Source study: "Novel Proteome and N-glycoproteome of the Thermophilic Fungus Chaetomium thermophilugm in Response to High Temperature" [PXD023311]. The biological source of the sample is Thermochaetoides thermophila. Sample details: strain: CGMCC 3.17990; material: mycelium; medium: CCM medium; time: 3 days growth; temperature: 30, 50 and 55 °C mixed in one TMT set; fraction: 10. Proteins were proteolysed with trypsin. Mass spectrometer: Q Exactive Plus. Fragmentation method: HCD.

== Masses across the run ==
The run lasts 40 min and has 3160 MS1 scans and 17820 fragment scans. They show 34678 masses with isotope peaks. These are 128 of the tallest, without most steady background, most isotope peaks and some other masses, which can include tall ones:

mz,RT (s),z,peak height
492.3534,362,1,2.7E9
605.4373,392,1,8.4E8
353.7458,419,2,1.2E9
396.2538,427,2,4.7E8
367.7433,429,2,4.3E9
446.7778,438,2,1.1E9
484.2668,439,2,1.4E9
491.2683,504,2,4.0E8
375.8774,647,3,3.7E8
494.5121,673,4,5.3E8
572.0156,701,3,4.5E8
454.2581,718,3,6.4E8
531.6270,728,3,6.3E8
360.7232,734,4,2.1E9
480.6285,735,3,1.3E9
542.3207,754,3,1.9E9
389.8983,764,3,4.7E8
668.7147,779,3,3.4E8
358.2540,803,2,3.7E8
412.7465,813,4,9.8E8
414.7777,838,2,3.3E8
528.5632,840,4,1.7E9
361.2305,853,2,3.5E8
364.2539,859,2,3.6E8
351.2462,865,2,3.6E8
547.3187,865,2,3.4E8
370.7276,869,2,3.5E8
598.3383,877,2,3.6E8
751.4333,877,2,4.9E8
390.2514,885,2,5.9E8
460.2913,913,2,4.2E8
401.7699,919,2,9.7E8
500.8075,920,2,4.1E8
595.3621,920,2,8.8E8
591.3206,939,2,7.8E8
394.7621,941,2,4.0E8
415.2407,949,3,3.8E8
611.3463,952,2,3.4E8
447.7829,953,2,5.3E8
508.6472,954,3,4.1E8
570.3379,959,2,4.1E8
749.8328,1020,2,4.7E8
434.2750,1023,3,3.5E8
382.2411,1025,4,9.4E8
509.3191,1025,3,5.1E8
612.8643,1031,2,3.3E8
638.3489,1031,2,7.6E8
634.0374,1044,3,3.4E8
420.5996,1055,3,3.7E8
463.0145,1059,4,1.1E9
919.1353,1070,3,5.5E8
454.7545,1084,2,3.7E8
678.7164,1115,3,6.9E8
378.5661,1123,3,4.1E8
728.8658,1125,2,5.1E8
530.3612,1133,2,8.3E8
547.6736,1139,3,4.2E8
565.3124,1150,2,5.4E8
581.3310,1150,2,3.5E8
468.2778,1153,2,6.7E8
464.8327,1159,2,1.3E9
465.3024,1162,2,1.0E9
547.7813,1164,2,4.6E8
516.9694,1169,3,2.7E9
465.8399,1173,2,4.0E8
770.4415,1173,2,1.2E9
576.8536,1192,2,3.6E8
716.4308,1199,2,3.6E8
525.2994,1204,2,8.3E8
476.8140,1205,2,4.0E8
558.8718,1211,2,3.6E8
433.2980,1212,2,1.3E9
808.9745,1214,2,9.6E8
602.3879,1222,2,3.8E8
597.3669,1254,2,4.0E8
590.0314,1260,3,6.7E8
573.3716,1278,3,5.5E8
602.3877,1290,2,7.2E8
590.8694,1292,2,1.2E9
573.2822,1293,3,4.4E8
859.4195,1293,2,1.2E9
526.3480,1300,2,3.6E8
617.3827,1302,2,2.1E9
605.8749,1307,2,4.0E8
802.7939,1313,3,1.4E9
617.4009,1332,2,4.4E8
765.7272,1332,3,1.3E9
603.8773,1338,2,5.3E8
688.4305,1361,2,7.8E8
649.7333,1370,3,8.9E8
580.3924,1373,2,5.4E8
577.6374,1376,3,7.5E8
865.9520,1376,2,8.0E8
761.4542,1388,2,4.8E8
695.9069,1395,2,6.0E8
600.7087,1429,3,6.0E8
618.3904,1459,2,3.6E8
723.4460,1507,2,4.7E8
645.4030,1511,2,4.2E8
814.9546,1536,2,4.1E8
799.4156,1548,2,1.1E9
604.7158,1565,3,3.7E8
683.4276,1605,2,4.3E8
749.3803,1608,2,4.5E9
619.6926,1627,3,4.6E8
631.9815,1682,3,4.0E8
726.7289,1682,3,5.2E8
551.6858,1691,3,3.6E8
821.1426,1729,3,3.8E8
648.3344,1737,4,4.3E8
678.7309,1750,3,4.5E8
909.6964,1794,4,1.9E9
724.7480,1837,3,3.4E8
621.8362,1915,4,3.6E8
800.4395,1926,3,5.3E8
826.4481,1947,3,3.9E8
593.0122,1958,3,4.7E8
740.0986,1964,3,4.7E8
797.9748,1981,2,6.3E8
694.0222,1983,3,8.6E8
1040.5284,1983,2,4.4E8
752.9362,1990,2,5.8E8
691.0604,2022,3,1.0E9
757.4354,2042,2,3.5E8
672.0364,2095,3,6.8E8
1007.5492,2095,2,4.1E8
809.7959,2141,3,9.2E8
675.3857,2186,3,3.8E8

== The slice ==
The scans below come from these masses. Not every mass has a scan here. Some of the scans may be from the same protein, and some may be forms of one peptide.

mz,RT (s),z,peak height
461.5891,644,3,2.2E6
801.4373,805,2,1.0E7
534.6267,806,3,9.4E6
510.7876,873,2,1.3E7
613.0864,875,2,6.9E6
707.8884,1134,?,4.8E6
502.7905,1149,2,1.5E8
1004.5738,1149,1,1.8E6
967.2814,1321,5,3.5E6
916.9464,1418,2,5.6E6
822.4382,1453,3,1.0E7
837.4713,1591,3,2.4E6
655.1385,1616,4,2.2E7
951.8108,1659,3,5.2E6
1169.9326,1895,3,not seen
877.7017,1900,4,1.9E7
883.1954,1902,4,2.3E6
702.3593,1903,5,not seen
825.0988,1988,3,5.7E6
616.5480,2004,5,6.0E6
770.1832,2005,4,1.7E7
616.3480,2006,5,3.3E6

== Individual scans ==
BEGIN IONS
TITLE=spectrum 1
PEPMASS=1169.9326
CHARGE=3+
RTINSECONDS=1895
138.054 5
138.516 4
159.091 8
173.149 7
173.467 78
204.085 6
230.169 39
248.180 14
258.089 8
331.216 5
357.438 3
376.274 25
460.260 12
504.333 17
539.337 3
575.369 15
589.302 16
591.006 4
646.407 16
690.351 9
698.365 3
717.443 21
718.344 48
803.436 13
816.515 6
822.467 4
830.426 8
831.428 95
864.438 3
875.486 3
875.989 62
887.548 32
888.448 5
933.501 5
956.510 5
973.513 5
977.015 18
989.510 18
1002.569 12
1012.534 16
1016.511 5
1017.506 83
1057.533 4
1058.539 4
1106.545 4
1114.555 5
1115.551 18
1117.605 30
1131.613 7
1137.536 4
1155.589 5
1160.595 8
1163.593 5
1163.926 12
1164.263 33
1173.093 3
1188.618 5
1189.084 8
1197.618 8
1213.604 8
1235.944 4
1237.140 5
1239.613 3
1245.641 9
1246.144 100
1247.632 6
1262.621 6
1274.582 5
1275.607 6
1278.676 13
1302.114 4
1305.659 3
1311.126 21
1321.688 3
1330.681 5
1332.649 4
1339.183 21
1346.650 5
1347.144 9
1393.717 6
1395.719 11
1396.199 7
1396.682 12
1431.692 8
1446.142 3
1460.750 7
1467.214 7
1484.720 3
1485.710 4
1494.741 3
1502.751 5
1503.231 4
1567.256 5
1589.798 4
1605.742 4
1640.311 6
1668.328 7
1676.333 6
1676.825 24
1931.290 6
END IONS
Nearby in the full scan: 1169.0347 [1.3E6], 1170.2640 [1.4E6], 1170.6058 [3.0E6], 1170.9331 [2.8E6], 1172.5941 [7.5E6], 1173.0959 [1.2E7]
Match: [TMT6plex]-TEEELWPC[Carbamidomethyl]PIASDK[TMT6plex]DFEDAVAAAQK[TMT6plex]
Reliability: near certain, 99%
Alternative assignments: none close
Fragment ions: 159.091 = Imm-W, 230.169 = tag ion, 258.089 = internal PC[Carbamidomethyl], 331.216 = b1, 376.274 = y1, 460.260 = b2, 504.333 = y2, 575.369 = y3, 589.302 = b3, 646.407 = y4, 690.351 = a4, 717.443 = y5, 718.344 = b4, 803.436 = a5, 816.515 = y6, 831.428 = b5, 875.989 = y12 2+, 887.548 = y7, 933.501 = y13 2+, 977.015 = y14 2+, 989.510 = a6, 1002.569 = y8, 1012.534 = y15 2+, 1017.506 = b6, 1106.545 = b15-H2O 2+, 1114.555 = b7, 1115.551 = b15 2+, 1117.605 = y17 2+, 1131.613 = y9, 1163.926 = precursor-H2O 3+, 1164.263 = precursor-NH3 3+, 1188.618 = y18-H2O 2+, 1189.084 = b16 2+, 1197.618 = y18 2+, 1237.140 = y19-H2O 2+, 1246.144 = y19 2+, 1274.582 = b8, 1278.676 = y10, 1302.114 = b18-H2O 2+, 1311.126 = b18 2+, 1330.681 = y20-NH3 2+, 1339.183 = y20 2+, 1346.650 = b19 2+, 1347.144 = b19 2+ isotope, 1393.717 = y11, 1395.719 = y21 2+, 1431.692 = b21 2+, 1467.214 = b22 2+, 1484.720 = b10

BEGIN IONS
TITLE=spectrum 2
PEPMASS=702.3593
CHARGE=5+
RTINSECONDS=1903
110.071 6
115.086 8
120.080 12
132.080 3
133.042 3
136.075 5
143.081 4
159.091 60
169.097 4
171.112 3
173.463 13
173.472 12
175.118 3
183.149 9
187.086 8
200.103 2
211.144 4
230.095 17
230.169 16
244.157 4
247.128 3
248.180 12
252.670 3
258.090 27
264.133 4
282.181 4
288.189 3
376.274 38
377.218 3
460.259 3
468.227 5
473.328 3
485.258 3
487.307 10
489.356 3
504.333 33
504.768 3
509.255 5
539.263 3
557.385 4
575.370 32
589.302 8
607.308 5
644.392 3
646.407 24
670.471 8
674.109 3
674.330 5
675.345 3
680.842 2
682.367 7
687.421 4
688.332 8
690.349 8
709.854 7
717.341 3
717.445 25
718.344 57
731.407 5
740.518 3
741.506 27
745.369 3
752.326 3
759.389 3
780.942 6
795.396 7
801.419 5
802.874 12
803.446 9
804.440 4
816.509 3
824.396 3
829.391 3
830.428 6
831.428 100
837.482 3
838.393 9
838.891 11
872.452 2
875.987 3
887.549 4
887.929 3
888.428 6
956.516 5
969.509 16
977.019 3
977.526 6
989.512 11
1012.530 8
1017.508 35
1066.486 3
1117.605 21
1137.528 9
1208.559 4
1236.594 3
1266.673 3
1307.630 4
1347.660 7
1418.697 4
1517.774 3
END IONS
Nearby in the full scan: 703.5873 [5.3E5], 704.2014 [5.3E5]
The same neutral mass as scan 1, in a different charge state and at about the same time. Recurring here: scan 1's y4, y5, y6, y7, y12 2+, y14 2+, y15 2+ and y17 2+.
Match: [TMT6plex]-TEEELWPC[Carbamidomethyl]PIASDK[TMT6plex]DFEDAVAAAQK[TMT6plex]
Reliability: near certain, 99%
Alternative assignments: none close
Fragment ions: 115.086 = internal AA-CO, 120.080 = Imm-F, 133.042 = Imm-C(cam), 143.081 = internal AA, 159.091 = Imm-W, 171.112 = internal AV, 183.149 = internal PI-CO, 200.103 = internal AQ, 211.144 = internal PI, 230.095 = internal PC[Carbamidomethyl]-CO, 230.169 = tag ion, 244.157 = y2-NH3 2+, 252.670 = y2 2+, 258.090 = internal PC[Carbamidomethyl], 282.181 = internal PIA, 288.189 = y3 2+, 376.274 = y1, 460.259 = b2, 468.227 = internal PC[Carbamidomethyl]PI, 487.307 = y2-NH3, 504.333 = y2, 539.263 = internal PC[Carbamidomethyl]PIA, 575.370 = y3, 589.302 = b3, 646.407 = y4, 675.345 = internal SDK[TMT6plex]D, 690.349 = a4, 717.445 = y5, 718.344 = b4, 816.509 = y6, 831.428 = b5, 875.987 = y12 2+, 887.549 = y7, 977.019 = y14 2+, 977.526 = y14 2+ isotope, 989.512 = a6, 1012.530 = y15 2+, 1017.508 = b6, 1117.605 = y17 2+
Probable second peptide in the scan: [TMT6plex]-TLLLAPPSLPALGAQGEAR, 3+, precursor 702.08. Ions: 175.118 = y1, 557.385 = b3, 670.471 = b4, 688.332 = y7, 741.506 = b5, 801.419 = y8, 872.452 = y9, 969.509 = y10, 1266.673 = y13

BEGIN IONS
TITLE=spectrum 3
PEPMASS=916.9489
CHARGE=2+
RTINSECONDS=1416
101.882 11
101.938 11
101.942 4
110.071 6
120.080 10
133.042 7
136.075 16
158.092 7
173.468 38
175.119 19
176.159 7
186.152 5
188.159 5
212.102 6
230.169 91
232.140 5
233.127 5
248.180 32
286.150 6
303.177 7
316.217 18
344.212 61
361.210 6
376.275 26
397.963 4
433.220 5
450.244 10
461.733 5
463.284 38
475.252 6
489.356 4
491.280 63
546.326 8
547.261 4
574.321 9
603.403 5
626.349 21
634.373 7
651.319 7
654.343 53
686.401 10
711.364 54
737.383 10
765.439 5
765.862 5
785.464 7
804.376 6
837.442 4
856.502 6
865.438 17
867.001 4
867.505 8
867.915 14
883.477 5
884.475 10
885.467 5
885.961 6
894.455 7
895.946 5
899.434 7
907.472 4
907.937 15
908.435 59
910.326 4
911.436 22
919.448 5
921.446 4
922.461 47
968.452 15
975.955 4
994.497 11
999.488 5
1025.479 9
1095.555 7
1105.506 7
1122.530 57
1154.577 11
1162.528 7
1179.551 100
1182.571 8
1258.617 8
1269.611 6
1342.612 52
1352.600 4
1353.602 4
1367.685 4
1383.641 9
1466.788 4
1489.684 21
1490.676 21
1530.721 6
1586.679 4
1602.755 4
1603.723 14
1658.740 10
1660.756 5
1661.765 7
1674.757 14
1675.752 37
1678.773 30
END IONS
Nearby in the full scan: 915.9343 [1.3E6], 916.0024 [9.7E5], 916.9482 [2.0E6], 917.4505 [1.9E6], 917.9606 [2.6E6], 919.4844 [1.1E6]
Match: [TMT6plex]-NFYGPGGPYSNFAGR
Reliability: near certain, 99%
Alternative assignments: none close
Fragment ions: 120.080 = Imm-F, 136.075 = Imm-Y, 158.092 = y1-NH3, 175.119 = y1, 212.102 = internal GPG, 230.169 = tag ion, 232.140 = y2, 286.150 = y3-NH3, 303.177 = y3, 316.217 = a1, 344.212 = b1, 433.220 = y4-NH3, 450.244 = y4, 463.284 = a2, 491.280 = b2, 547.261 = y5-NH3, 626.349 = a3, 651.319 = y6, 654.343 = b3, 711.364 = b4, 837.442 = a6, 865.438 = b6, 907.937 = precursor-H2O 2+, 908.435 = precursor-NH3 2+, 911.436 = y8, 922.461 = b7, 968.452 = y9, 1025.479 = y10, 1105.506 = y11-NH3, 1122.530 = y11, 1154.577 = a9, 1162.528 = y12-NH3, 1179.551 = y12, 1182.571 = b9, 1269.611 = b10, 1342.612 = y13, 1383.641 = b11, 1489.684 = y14, 1490.676 = y14 isotope, 1530.721 = b12
Probable second peptide in the scan: [TMT6plex]-MNVYFNEASGNK[TMT6plex], 2+, precursor 916.47. Ions: 376.275 = y1, 475.252 = b2, 574.321 = b3, 634.373 = y4, 737.383 = b4, 1095.555 = y8, 1258.617 = y9

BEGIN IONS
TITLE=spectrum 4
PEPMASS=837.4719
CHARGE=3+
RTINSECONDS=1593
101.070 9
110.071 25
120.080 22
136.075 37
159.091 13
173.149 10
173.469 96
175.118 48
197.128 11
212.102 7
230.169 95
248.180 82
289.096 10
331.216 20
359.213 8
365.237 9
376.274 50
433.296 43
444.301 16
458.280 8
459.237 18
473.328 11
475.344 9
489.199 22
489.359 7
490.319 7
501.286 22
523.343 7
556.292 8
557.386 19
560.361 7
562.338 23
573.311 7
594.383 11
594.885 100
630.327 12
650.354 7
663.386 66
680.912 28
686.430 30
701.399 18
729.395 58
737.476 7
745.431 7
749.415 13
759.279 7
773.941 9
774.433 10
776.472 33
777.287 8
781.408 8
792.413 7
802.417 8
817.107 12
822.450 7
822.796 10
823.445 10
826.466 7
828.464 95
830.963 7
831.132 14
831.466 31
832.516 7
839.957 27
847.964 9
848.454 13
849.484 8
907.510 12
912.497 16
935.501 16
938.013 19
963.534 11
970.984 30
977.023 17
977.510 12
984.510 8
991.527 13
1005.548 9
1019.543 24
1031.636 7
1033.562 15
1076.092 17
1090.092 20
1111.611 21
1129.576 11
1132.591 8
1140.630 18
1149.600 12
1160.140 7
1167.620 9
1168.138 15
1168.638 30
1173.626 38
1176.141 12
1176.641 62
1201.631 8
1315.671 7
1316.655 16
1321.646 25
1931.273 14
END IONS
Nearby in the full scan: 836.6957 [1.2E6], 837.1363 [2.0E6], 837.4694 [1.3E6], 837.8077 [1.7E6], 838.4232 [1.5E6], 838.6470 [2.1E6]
Match: [TMT6plex]-TLIEYNGEGDK[TMT6plex]PVYLAIR as its M+1 isotope
Reliability: near certain, 99%
Alternative assignments: none close
Fragment ions: 136.075 = Imm-Y, 175.118 = y1, 230.169 = tag ion, 331.216 = b1, 359.213 = y6-NH3 2+, 444.301 = b2, 557.386 = b3, 594.885 = y8 2+, 680.912 = y10 2+, 686.430 = b4, 745.431 = y11 2+, 773.941 = y12 2+, 822.450 = y13-NH3 2+, 830.963 = y13 2+, 831.132 = precursor-H2O 3+, 831.466 = precursor-NH3 3+, 839.957 = b11 2+, 849.484 = b5, 912.497 = y14 2+, 938.013 = b13 2+, 963.534 = b6, 977.023 = y15 2+, 1019.543 = b14 2+, 1033.562 = y16 2+, 1076.092 = b15 2+, 1090.092 = y17 2+, 1111.611 = b16 2+, 1149.600 = b8, 1168.138 = b17 2+, 1168.638 = b17 2+ isotope, 1321.646 = b10

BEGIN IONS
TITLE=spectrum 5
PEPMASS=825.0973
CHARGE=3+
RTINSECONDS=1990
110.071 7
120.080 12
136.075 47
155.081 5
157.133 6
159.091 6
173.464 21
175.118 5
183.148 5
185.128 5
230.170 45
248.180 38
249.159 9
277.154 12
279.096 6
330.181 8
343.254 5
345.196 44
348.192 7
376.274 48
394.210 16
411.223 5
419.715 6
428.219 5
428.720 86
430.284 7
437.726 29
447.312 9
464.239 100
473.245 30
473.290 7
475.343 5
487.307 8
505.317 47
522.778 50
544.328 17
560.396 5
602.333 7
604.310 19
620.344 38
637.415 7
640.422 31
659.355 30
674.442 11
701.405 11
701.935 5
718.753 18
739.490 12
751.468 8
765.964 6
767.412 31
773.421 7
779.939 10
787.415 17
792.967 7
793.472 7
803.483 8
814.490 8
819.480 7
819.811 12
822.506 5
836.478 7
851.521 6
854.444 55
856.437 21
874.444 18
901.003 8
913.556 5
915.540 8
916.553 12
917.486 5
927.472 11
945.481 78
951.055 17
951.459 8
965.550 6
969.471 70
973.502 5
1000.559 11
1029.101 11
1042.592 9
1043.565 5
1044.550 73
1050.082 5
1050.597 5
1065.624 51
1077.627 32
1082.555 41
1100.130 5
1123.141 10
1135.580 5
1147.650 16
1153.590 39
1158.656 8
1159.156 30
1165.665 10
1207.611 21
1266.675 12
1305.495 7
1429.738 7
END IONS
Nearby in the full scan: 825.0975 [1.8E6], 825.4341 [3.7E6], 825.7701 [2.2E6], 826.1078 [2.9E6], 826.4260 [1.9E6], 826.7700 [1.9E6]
Match: [TMT6plex]-AATADQSAVYLAIDSFDEK[TMT6plex]
Reliability: near certain, 99%
Alternative assignments: none close
Fragment ions: 120.080 = Imm-F, 136.075 = Imm-Y, 157.133 = internal LA-CO, 185.128 = internal LA, 230.170 = tag ion, 249.159 = internal YL-CO, 277.154 = internal YL, 348.192 = internal YLA, 376.274 = y1, 473.290 = b3, 487.307 = y2-H2O, 505.317 = y2, 544.328 = b4, 602.333 = y3-H2O, 620.344 = y3, 659.355 = b5, 767.412 = y4, 787.415 = b6, 854.444 = y5, 856.437 = b7-H2O, 874.444 = b7, 917.486 = a8, 927.472 = b8-H2O, 945.481 = b8, 951.459 = y6-H2O, 969.471 = y6, 1044.550 = b9, 1082.555 = y7, 1135.580 = y8-H2O, 1153.590 = y8, 1207.611 = b10, 1266.675 = y9, 1429.738 = y10

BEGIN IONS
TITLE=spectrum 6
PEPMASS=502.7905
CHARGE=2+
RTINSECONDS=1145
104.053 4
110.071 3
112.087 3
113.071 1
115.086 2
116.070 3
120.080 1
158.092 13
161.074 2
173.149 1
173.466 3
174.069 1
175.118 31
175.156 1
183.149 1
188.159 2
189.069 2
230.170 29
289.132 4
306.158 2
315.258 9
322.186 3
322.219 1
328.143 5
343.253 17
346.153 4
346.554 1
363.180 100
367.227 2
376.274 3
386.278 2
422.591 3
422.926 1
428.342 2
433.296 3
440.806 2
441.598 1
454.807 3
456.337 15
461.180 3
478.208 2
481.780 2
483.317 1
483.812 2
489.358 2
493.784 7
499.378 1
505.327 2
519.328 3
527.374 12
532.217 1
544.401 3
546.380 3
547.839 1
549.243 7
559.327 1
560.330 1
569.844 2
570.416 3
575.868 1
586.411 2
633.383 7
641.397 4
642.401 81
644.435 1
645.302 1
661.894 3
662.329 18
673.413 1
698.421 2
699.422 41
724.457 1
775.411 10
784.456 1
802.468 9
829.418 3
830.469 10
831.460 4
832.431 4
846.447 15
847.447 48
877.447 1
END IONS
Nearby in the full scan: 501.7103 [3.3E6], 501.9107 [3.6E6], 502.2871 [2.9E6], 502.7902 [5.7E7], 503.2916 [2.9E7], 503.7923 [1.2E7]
Match: [TMT6plex]-LLADGMR
Reliability: near certain, 99%
Alternative assignments: none close
Fragment ions: 104.053 = Imm-M, 112.087 = Imm-R-NH3, 158.092 = y1-NH3, 161.074 = internal GM-CO, 175.118 = y1, 189.069 = internal GM, 230.170 = tag ion, 289.132 = y2-NH3, 306.158 = y2, 315.258 = a1, 343.253 = b1, 346.153 = y3-NH3, 363.180 = y3, 428.342 = a2, 456.337 = b2, 461.180 = y4-NH3, 478.208 = y4, 493.784 = precursor-H2O 2+, 499.378 = a3, 527.374 = b3, 532.217 = y5-NH3, 549.243 = y5, 642.401 = b4, 645.302 = y6-NH3, 662.329 = y6, 699.422 = b5, 802.468 = a6, 830.469 = b6

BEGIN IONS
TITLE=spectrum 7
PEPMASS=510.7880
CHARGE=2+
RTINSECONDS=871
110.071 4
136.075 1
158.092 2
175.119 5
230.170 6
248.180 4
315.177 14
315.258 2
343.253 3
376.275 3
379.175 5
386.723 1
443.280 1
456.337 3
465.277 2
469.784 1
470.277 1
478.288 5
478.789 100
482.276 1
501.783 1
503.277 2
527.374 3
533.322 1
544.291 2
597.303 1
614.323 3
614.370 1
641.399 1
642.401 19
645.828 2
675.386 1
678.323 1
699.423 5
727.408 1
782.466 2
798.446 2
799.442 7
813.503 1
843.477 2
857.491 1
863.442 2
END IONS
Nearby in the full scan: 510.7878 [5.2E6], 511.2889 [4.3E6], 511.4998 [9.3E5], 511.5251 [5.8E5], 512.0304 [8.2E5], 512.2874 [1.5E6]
Against scan 6, the neutral mass is about 16.00 Da heavier. Recurring here: scan 6's b1, b2, b3, b4, b5 and y1. Moved by the same mass: that scan's y3 to 379.175, y6 to 678.323.
Match: [TMT6plex]-LLADGM[Oxidation]R
Reliability: near certain, 99%
Alternative assignments: none close
Fragment ions: 158.092 = y1-NH3, 175.119 = y1, 230.170 = tag ion, 315.177 = y3-CH4SO, 315.258 = a1, 343.253 = b1, 379.175 = y3, 456.337 = b2, 478.789 = precursor-CH4SO 2+, 501.783 = precursor-H2O 2+, 527.374 = b3, 614.323 = y6-CH4SO, 642.401 = b4, 678.323 = y6, 699.423 = b5

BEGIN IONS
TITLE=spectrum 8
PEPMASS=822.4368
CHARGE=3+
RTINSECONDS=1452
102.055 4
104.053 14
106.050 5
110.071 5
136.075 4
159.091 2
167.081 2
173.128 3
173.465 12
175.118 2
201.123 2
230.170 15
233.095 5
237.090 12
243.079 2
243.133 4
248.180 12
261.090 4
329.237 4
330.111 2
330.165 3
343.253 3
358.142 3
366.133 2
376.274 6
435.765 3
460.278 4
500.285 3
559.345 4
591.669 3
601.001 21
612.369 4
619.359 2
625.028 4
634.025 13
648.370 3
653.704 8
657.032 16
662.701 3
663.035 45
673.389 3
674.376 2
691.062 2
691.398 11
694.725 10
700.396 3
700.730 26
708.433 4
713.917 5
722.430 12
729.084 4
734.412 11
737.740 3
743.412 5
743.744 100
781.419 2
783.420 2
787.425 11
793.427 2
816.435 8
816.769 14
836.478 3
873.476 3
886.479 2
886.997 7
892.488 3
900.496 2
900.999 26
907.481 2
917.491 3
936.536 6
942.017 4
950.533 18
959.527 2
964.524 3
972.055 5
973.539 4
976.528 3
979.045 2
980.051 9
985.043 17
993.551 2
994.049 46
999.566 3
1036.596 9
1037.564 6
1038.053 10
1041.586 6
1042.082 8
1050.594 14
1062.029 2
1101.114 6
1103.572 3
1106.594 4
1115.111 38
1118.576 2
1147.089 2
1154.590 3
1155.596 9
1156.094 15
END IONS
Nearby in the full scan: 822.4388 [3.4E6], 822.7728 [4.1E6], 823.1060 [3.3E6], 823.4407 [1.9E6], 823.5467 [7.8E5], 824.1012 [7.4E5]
Match: [TMT6plex]-IIREEESK[TMT6plex]PMEVSIEMS
Reliability: near certain, 99%
Alternative assignments: none close
Fragment ions: 102.055 = Imm-E, 104.053 = Imm-M, 106.050 = y1, 230.170 = tag ion, 237.090 = y2, 330.165 = internal SIE, 343.253 = b1, 358.142 = internal PME, 366.133 = y3, 435.765 = b5 2+, 500.285 = b6 2+, 673.389 = internal SK[TMT6plex]PM, 713.917 = b8-NH3 2+, 722.430 = b8 2+, 816.435 = precursor-H2O 3+, 816.769 = precursor-NH3 3+, 836.478 = b10 2+, 892.488 = b11-NH3 2+, 900.999 = b11 2+, 942.017 = b12-NH3 2+, 950.533 = b12 2+, 985.043 = b13-H2O 2+, 994.049 = b13 2+, 999.566 = b6, 1041.586 = b14-H2O 2+, 1042.082 = b14-NH3 2+, 1050.594 = b14 2+, 1062.029 = y16 2+, 1106.594 = b15-NH3 2+, 1115.111 = b15 2+

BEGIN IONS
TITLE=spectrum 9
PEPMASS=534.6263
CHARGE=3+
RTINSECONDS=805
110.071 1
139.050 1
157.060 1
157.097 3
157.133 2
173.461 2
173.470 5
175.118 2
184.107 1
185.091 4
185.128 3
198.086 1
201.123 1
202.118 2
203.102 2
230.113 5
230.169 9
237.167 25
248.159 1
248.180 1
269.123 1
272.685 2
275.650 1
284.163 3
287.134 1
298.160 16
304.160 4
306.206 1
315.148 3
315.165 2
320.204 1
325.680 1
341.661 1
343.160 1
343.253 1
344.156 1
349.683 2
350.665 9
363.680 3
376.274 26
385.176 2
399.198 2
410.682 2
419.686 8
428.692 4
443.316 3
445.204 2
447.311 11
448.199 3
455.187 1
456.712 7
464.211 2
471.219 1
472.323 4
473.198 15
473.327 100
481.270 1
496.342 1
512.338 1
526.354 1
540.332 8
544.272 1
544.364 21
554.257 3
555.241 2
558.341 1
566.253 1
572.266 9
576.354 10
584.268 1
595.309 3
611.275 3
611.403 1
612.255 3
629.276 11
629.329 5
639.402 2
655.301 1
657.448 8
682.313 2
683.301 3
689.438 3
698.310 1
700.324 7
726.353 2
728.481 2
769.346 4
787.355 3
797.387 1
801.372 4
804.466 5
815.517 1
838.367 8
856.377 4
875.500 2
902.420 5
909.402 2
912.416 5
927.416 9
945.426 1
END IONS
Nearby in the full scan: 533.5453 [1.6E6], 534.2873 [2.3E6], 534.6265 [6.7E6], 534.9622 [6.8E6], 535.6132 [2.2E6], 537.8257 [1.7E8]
Match: [TMT6plex]-HNNMADLEAK[TMT6plex] as its M+1 isotope
Reliability: very likely, 90%
Alternative assignments: none close
Fragment ions: 110.071 = Imm-H, 230.169 = tag ion, 298.160 = b3 2+, 363.680 = b4 2+, 376.274 = y1, 399.198 = b5 2+, 447.311 = y2, 448.199 = b6-NH3 2+, 456.712 = b6 2+, 481.270 = b2, 558.341 = y3-H2O, 576.354 = y3, 595.309 = b3, 689.438 = y4, 726.353 = b4, 797.387 = b5, 804.466 = y5, 875.500 = y6, 912.416 = b6

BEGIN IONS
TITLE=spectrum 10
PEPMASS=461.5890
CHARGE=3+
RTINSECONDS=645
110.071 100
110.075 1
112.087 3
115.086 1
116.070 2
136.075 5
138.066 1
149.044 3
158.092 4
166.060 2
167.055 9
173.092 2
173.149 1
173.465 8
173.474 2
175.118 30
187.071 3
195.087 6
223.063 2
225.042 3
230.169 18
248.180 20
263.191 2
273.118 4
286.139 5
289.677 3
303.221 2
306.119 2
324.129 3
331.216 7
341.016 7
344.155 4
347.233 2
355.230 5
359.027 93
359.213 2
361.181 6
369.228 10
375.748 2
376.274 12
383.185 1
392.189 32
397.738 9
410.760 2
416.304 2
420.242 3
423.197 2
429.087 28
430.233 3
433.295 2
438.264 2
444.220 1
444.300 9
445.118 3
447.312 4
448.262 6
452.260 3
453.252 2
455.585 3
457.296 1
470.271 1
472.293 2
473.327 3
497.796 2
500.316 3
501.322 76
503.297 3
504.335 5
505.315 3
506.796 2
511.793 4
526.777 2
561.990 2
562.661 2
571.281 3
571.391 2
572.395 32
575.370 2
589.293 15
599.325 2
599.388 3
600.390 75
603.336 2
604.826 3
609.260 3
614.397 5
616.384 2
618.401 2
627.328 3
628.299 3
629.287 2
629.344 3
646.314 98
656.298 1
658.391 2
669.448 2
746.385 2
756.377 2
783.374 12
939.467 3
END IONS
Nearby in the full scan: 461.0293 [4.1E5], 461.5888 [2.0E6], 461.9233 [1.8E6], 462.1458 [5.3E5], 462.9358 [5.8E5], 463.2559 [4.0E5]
Match: [TMT6plex]-TLGVHGEVADR
Reliability: near certain, 99%
Alternative assignments: none close
Fragment ions: 110.071 = Imm-H, 112.087 = Imm-R-NH3, 158.092 = y1-NH3, 175.118 = y1, 187.071 = internal GE, 195.087 = internal HG, 230.169 = tag ion, 273.118 = y2-NH3, 286.139 = internal GEV, 303.221 = a1, 306.119 = internal HGE-H2O, 324.129 = internal HGE, 331.216 = b1, 344.155 = y3-NH3, 361.181 = y3, 369.228 = b5 2+, 383.185 = y7-H2O 2+, 392.189 = y7 2+, 397.738 = b6 2+, 416.304 = a2, 423.197 = internal VHGE, 444.300 = b2, 453.252 = b7-H2O 2+, 455.585 = precursor-H2O 3+, 473.327 = a3, 501.322 = b3, 511.793 = b8 2+, 526.777 = y10 2+, 571.281 = y5-H2O, 572.395 = a4, 589.293 = y5, 600.390 = b4, 604.826 = b10 2+, 628.299 = y6-H2O, 629.287 = y6-NH3, 646.314 = y6, 783.374 = y7, 939.467 = y9

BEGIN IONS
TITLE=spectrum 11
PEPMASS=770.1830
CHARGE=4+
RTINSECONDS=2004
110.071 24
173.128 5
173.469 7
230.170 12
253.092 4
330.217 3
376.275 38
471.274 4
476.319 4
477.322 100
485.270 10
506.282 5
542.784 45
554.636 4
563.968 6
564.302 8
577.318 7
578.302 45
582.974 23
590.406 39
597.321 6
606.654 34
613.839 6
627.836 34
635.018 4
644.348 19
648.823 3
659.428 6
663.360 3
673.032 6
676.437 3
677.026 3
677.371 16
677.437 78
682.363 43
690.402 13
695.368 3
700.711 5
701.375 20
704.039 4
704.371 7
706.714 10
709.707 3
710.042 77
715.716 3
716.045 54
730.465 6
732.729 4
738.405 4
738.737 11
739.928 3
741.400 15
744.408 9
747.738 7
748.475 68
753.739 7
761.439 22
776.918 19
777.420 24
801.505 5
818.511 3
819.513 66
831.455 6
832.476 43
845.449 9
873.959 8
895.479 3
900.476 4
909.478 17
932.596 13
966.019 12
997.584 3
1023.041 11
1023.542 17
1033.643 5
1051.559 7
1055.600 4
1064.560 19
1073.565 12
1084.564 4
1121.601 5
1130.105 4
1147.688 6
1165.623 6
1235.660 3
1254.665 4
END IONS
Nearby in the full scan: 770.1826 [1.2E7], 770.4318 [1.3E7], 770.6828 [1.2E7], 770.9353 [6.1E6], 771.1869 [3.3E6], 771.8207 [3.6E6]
Match: [TMT6plex]-FEALAAHDAVVQAHGALNTLAASLTK[TMT6plex]
Reliability: near certain, 99%
Alternative assignments: none close
Fragment ions: 110.071 = Imm-H, 230.170 = tag ion, 253.092 = internal HD, 330.217 = y4-H2O 2+, 376.275 = y1, 477.322 = y2, 485.270 = b7 2+, 506.282 = b2, 542.784 = b8 2+, 563.968 = b14 3+, 564.302 = b14 3+ isotope, 577.318 = b3, 578.302 = b9 2+, 582.974 = b15 3+, 590.406 = y3, 606.654 = b16 3+, 627.836 = b10 2+, 644.348 = b17 3+, 659.428 = y4-H2O, 677.371 = b11 2+, 677.437 = y4, 682.363 = b18 3+, 690.402 = b4, 716.045 = b19 3+, 730.465 = y5-H2O, 741.400 = b12 2+, 748.475 = y5, 753.739 = b20 3+, 761.439 = b5, 776.918 = b13 2+, 777.420 = b21 3+, 801.505 = y6-H2O, 819.513 = y6, 832.476 = b6, 845.449 = b14 2+, 873.959 = b15 2+, 900.476 = b16-H2O 2+, 909.478 = b16 2+, 932.596 = y7, 966.019 = b17 2+, 997.584 = y18 2+, 1023.041 = b18 2+, 1023.542 = b18 2+ isotope, 1033.643 = y8, 1064.560 = b19-H2O 2+, 1073.565 = b19 2+, 1084.564 = b8, 1121.601 = b20-NH3 2+, 1130.105 = b20 2+, 1147.688 = y9, 1165.623 = b21 2+, 1235.660 = b23-H2O 2+, 1254.665 = b10

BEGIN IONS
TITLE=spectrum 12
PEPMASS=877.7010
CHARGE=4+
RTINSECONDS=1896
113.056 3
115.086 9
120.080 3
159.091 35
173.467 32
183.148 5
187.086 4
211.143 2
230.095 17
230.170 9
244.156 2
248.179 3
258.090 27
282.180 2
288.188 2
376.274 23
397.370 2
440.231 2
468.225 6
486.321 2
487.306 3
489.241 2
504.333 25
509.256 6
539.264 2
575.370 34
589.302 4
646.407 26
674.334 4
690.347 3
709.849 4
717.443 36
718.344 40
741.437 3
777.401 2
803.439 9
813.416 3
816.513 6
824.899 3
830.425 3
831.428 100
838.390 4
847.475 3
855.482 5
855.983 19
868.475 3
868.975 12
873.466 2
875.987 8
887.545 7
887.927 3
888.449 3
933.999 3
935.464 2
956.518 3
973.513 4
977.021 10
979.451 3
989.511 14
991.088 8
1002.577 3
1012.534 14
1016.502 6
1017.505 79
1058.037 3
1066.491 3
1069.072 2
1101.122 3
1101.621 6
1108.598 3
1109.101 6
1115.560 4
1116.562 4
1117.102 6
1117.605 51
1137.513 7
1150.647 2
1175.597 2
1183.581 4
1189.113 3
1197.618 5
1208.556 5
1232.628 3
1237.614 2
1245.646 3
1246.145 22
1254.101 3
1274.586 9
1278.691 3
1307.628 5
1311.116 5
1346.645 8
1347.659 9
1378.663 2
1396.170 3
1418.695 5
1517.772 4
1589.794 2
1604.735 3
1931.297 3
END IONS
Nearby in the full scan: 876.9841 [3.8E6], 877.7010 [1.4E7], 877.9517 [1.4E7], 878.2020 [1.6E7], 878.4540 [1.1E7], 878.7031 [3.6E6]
The same neutral mass as scan 1, in a different charge state and at about the same time. Shared peaks include scan 1's y8, y10, y12 2+, y14 2+, y15 2+, y17 2+, y18 2+ and y19 2+.
Match: [TMT6plex]-TEEELWPC[Carbamidomethyl]PIASDK[TMT6plex]DFEDAVAAAQK[TMT6plex]
Reliability: near certain, 99%
Alternative assignments: none close
Fragment ions: 120.080 = Imm-F, 159.091 = Imm-W, 183.148 = internal PI-CO, 211.143 = internal PI, 230.095 = internal PC[Carbamidomethyl]-CO, 230.170 = tag ion, 244.156 = y2-NH3 2+, 258.090 = internal PC[Carbamidomethyl], 282.180 = internal PIA, 288.188 = y3 2+, 376.274 = y1, 468.225 = internal PC[Carbamidomethyl]PI, 486.321 = y2-H2O, 487.306 = y2-NH3, 504.333 = y2, 539.264 = internal PC[Carbamidomethyl]PIA, 575.370 = y3, 589.302 = b3, 646.407 = y4, 690.347 = a4, 717.443 = y5, 718.344 = b4, 813.416 = b5-H2O, 816.513 = y6, 831.428 = b5, 875.987 = y12 2+, 887.545 = y7, 977.021 = y14 2+, 989.511 = a6, 1002.577 = y8, 1012.534 = y15 2+, 1017.505 = b6, 1058.037 = b14 2+, 1069.072 = y16 2+, 1108.598 = y17-H2O 2+, 1109.101 = y17-NH3 2+, 1115.560 = b15 2+, 1117.605 = y17 2+, 1197.618 = y18 2+, 1246.145 = y19 2+, 1274.586 = b8, 1278.691 = y10, 1311.116 = b18 2+, 1346.645 = b19 2+, 1396.170 = b20 2+

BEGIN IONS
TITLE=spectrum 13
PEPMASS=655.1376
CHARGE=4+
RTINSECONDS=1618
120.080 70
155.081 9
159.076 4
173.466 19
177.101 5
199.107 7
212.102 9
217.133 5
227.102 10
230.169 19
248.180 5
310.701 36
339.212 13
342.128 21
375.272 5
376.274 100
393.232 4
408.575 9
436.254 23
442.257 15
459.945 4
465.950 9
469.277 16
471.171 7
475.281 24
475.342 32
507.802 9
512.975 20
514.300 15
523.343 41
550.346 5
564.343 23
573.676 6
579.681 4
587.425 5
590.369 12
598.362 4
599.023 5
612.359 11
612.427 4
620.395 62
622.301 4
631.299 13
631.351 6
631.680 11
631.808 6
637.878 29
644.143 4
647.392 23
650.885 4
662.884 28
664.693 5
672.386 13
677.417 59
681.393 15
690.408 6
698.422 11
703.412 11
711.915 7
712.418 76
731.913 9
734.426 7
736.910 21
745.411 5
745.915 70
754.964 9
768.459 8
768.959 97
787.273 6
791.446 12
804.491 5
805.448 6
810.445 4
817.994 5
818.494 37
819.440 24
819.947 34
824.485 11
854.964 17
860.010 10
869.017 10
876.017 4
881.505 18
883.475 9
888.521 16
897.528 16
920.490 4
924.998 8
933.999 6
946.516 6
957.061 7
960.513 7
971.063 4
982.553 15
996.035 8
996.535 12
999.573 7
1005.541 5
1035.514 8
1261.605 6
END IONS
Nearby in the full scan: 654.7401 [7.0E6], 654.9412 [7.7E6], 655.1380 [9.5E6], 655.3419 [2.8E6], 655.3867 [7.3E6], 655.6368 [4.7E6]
Match: [TMT6plex]-SHSEK[TMT6plex]PVTVLVTGFGPFK[TMT6plex]
Reliability: near certain, 99%
Alternative assignments: none close
Fragment ions: 120.080 = Imm-F, 155.081 = internal GP, 159.076 = internal TG, 230.169 = tag ion, 310.701 = y3 2+, 339.212 = y4 2+, 376.274 = y1, 408.575 = b7 3+, 436.254 = b2-H2O, 442.257 = b8 3+, 475.281 = b9 3+, 512.975 = b10 3+, 514.300 = b5 2+, 523.343 = y2, 579.681 = b12 3+, 612.359 = b7 2+, 620.395 = y3, 647.392 = y10 2+, 650.885 = precursor-NH3 4+, 662.884 = b8 2+, 677.417 = y4, 703.412 = b9-H2O 2+, 712.418 = b9 2+, 768.959 = b10 2+, 818.494 = b11 2+, 824.485 = y5, 860.010 = b12-H2O 2+, 869.017 = b12 2+, 881.505 = y6, 888.521 = b13-H2O 2+, 897.528 = b13 2+, 971.063 = b14 2+, 982.553 = y7, 999.573 = b15 2+

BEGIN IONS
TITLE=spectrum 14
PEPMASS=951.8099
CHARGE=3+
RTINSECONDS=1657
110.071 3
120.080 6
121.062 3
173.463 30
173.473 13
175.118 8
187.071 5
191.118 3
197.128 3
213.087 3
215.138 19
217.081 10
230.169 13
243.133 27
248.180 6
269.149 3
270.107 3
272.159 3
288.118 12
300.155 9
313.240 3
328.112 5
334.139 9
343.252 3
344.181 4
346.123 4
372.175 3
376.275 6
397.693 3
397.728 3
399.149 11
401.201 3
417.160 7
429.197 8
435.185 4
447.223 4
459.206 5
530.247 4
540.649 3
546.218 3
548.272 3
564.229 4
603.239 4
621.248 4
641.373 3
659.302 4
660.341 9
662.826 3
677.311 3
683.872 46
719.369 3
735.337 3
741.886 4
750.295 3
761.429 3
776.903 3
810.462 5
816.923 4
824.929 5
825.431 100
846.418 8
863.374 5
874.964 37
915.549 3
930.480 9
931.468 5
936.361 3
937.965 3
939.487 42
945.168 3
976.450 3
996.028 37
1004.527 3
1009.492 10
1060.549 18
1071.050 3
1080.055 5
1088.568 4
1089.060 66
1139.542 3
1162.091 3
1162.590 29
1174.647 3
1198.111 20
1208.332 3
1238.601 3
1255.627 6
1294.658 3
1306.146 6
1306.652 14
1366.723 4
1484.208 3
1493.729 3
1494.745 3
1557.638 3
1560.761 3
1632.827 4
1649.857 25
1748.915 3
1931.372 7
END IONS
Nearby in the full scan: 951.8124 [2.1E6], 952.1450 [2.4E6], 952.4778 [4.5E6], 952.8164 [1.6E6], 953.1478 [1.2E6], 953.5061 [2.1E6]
Match: IETDAFGEIEVPADK[TMT6plex]YWGAQTQR
Reliability: near certain, 99%
Alternative assignments: none close
Fragment ions: 120.080 = Imm-F, 175.118 = y1, 187.071 = internal DA, 197.128 = internal VP, 215.138 = a2, 217.081 = internal TD, 230.169 = tag ion, 243.133 = b2, 270.107 = internal TDA-H2O, 288.118 = internal TDA, 300.155 = internal GEI, 328.112 = internal ETD-H2O, 334.139 = internal DAF, 344.181 = b3, 346.123 = internal ETD, 372.175 = internal EIE, 417.160 = internal ETDA, 429.197 = internal GEIE, 435.185 = internal TDAF, 447.223 = internal FGEI, 459.206 = b4, 530.247 = b5, 659.302 = b6-H2O, 660.341 = y6, 677.311 = b6, 683.872 = y9 2+, 776.903 = y11 2+, 816.923 = y12-NH3 2+, 825.431 = y12 2+, 846.418 = y7, 863.374 = b8, 874.964 = y13 2+, 930.480 = y14-H2O 2+, 939.487 = y14 2+, 976.450 = b9, 996.028 = y15 2+, 1060.549 = y16 2+, 1080.055 = y17-H2O 2+, 1089.060 = y17 2+, 1162.590 = y18 2+, 1198.111 = y19 2+, 1255.627 = y20 2+, 1306.146 = y21 2+, 1306.652 = y21 2+ isotope, 1632.827 = y12-NH3, 1649.857 = y12, 1748.915 = y13

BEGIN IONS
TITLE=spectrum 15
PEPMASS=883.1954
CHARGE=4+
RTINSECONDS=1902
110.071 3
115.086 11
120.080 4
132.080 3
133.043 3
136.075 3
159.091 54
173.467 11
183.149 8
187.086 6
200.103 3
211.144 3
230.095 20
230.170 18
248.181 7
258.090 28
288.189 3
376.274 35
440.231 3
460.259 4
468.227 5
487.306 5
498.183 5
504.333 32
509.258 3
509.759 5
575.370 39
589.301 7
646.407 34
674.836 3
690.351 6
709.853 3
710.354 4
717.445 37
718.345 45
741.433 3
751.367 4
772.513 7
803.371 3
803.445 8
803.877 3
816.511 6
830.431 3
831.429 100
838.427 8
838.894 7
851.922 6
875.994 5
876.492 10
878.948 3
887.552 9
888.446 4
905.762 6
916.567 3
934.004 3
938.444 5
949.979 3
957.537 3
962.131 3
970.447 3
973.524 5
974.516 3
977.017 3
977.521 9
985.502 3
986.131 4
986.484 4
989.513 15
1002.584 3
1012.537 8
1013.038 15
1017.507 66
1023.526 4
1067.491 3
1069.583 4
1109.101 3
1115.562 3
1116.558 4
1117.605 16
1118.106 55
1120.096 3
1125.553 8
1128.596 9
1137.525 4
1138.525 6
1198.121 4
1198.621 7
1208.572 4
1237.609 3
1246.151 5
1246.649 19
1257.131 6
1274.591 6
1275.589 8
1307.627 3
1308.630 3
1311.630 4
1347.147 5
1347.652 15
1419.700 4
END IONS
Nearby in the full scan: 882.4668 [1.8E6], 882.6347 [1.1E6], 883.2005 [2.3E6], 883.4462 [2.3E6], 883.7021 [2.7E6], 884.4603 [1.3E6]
Compared with scan 1, the neutral mass is about 21.98 Da heavier. Shared peaks include scan 1's y2, y3, y4, y5, y6, y7, y8 and y12 2+. Moved by the same mass, divided by the ion's charge: scan 1's y15 2+ to 1023.526, y17 2+ to 1128.596, y19 2+ to 1257.131.
Match: [TMT6plex]-TEEELWPC[Carbamidomethyl]PIASDK[TMT6plex]DFEDAVAAAQK[TMT6plex] plus a sodium ion in place of a proton (+21.982 Da), site not determined
Reliability: very likely, 90%
Alternative assignments: none close
Fragment ions: 120.080 = Imm-F, 133.043 = Imm-C(cam), 159.091 = Imm-W, 183.149 = internal PI-CO, 200.103 = internal AQ, 211.144 = internal PI, 230.095 = internal PC[Carbamidomethyl]-CO, 230.170 = tag ion, 258.090 = internal PC[Carbamidomethyl], 288.189 = y3 2+, 376.274 = y1, 460.259 = b2, 468.227 = internal PC[Carbamidomethyl]PI, 487.306 = y2-NH3, 504.333 = y2, 575.370 = y3, 589.301 = b3, 646.407 = y4, 690.351 = a4, 717.445 = y5, 718.345 = b4, 816.511 = y6, 831.429 = b5, 838.427 = y19 3+, 875.994 = y12 2+, 878.948 = precursor-NH3 4+, 887.552 = y7, 989.513 = a6, 1002.584 = y8, 1017.507 = b6, 1023.526 = y15 2+, 1128.596 = y17 2+, 1257.131 = y19 2+, 1274.591 = b8, 1275.589 = b8 isotope

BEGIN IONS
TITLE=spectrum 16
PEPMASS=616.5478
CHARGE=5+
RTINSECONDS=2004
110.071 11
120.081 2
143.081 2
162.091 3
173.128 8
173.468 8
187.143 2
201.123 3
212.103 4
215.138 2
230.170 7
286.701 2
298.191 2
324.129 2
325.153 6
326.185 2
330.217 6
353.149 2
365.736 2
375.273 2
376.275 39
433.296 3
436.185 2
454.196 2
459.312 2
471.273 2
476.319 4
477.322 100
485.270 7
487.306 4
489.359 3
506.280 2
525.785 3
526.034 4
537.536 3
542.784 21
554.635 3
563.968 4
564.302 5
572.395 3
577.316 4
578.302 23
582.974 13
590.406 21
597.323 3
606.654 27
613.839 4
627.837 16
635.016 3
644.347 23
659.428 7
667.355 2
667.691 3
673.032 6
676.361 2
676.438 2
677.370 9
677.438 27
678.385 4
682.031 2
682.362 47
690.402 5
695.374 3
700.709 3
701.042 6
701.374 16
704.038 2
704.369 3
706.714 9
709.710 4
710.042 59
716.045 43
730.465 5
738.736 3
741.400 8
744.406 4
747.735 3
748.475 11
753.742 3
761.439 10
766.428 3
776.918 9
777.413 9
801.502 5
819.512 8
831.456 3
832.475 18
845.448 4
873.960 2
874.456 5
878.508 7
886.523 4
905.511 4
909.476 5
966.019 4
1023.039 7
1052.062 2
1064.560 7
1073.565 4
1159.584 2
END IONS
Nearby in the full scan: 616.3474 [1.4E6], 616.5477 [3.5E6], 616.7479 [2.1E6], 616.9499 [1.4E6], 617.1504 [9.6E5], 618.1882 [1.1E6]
Match: [TMT6plex]-FEALAAHDAVVQAHGALNTLAASLTK[TMT6plex] as its M+1 isotope
Reliability: near certain, 99%
Alternative assignments: none close
Fragment ions: 110.071 = Imm-H, 120.081 = Imm-F, 143.081 = internal AA, 173.128 = internal SL-CO, 187.143 = internal TL-CO, 201.123 = internal SL, 215.138 = internal TL, 230.170 = tag ion, 286.701 = y3-H2O 2+, 324.129 = internal AHD, 330.217 = y4-H2O 2+, 365.736 = y5-H2O 2+, 376.275 = y1, 459.312 = y2-H2O, 477.322 = y2, 485.270 = b7 2+, 506.280 = b2, 542.784 = b8 2+, 563.968 = b14 3+, 564.302 = b14 3+ isotope, 572.395 = y3-H2O, 577.316 = b3, 578.302 = b9 2+, 582.974 = b15 3+, 590.406 = y3, 606.654 = b16 3+, 627.837 = b10 2+, 644.347 = b17 3+, 659.428 = y4-H2O, 677.370 = b11 2+, 677.438 = y4, 682.362 = b18 3+, 690.402 = b4, 716.045 = b19 3+, 730.465 = y5-H2O, 741.400 = b12 2+, 748.475 = y5, 753.742 = b20 3+, 761.439 = b5, 776.918 = b13 2+, 777.413 = b21 3+, 801.502 = y6-H2O, 819.512 = y6, 832.475 = b6, 845.448 = b14 2+, 873.960 = b15 2+, 874.456 = b15 2+ isotope, 909.476 = b16 2+, 966.019 = b17 2+, 1023.039 = b18 2+, 1064.560 = b19-H2O 2+, 1073.565 = b19 2+

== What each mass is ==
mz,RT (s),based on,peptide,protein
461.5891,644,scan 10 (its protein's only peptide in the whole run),[TMT6plex]-TLGVHGEVADR,Oxidoreductase-like domain-containing protein (G0S982) (rests on one peptide)
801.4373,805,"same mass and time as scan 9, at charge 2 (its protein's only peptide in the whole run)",[TMT6plex]-HNNMADLEAK[TMT6plex] as its M+1 isotope,Serine palmitoyltransferase 2-like protein (G0S6K1) (rests on one peptide)
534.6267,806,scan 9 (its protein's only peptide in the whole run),[TMT6plex]-HNNMADLEAK[TMT6plex] as its M+1 isotope,Serine palmitoyltransferase 2-like protein (G0S6K1) (rests on one peptide)
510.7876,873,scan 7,[TMT6plex]-LLADGM[Oxidation]R,fumarate hydratase (G0S168)
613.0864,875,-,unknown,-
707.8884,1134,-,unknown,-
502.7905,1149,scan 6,[TMT6plex]-LLADGMR,fumarate hydratase (G0S168)
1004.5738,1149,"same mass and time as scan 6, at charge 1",[TMT6plex]-LLADGMR,fumarate hydratase (G0S168)
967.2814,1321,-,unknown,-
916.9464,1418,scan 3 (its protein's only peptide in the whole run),[TMT6plex]-NFYGPGGPYSNFAGR,Putative heme binding protein (G0S6P2) (rests on one peptide)
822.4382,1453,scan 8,[TMT6plex]-IIREEESK[TMT6plex]PMEVSIEMS,Uncharacterized protein (G0SDR5)
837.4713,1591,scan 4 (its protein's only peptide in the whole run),[TMT6plex]-TLIEYNGEGDK[TMT6plex]PVYLAIR as its M+1 isotope,Putative heme binding protein (G0S6P2) (rests on one peptide)
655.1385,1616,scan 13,[TMT6plex]-SHSEK[TMT6plex]PVTVLVTGFGPFK[TMT6plex],Uncharacterized protein (G0SDR5)
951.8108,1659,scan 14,IETDAFGEIEVPADK[TMT6plex]YWGAQTQR,fumarate hydratase (G0S168)
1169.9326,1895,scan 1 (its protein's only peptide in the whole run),[TMT6plex]-TEEELWPC[Carbamidomethyl]PIASDK[TMT6plex]DFEDAVAAAQK[TMT6plex],aldehyde dehydrogenase (NAD(+)) (G0RZ29) (rests on one peptide)
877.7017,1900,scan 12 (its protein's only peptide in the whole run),[TMT6plex]-TEEELWPC[Carbamidomethyl]PIASDK[TMT6plex]DFEDAVAAAQK[TMT6plex],aldehyde dehydrogenase (NAD(+)) (G0RZ29) (rests on one peptide)
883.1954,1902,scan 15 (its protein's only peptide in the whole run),"[TMT6plex]-TEEELWPC[Carbamidomethyl]PIASDK[TMT6plex]DFEDAVAAAQK[TMT6plex] plus a sodium ion in place of a proton (+21.982 Da), site not determined",aldehyde dehydrogenase (NAD(+)) (G0RZ29) (rests on one peptide)
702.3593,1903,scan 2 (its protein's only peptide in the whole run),[TMT6plex]-TEEELWPC[Carbamidomethyl]PIASDK[TMT6plex]DFEDAVAAAQK[TMT6plex],aldehyde dehydrogenase (NAD(+)) (G0RZ29) (rests on one peptide)
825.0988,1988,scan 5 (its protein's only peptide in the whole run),[TMT6plex]-AATADQSAVYLAIDSFDEK[TMT6plex],non-specific serine/threonine protein kinase (G0SHH1) (rests on one peptide)
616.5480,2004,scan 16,[TMT6plex]-FEALAAHDAVVQAHGALNTLAASLTK[TMT6plex] as its M+1 isotope,fumarate hydratase (G0S168)
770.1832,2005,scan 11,[TMT6plex]-FEALAAHDAVVQAHGALNTLAASLTK[TMT6plex],fumarate hydratase (G0S168)
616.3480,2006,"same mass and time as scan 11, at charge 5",[TMT6plex]-FEALAAHDAVVQAHGALNTLAASLTK[TMT6plex],fumarate hydratase (G0S168)

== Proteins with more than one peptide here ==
- Scans 3 and 4: 2 peptides of Putative heme binding protein (CTHT_0035090, G0S6P2, Chaetomium thermophilum). These scans cover residues 66-83 and 94-108 of its 171 residues.
- Scans 6, 7, 11, 14 and 16: 3 peptides of fumarate hydratase (CTHT_0012530, G0S168, Chaetomium thermophilum). These scans cover residues 80-102, 342-367 and 452-458 of its 544 residues.
- Scans 8 and 13: 2 peptides of Uncharacterized protein (CTHT_0052720, G0SDR5, Chaetomium thermophilum). These scans cover residues 9-26 and 307-323 of its 323 residues.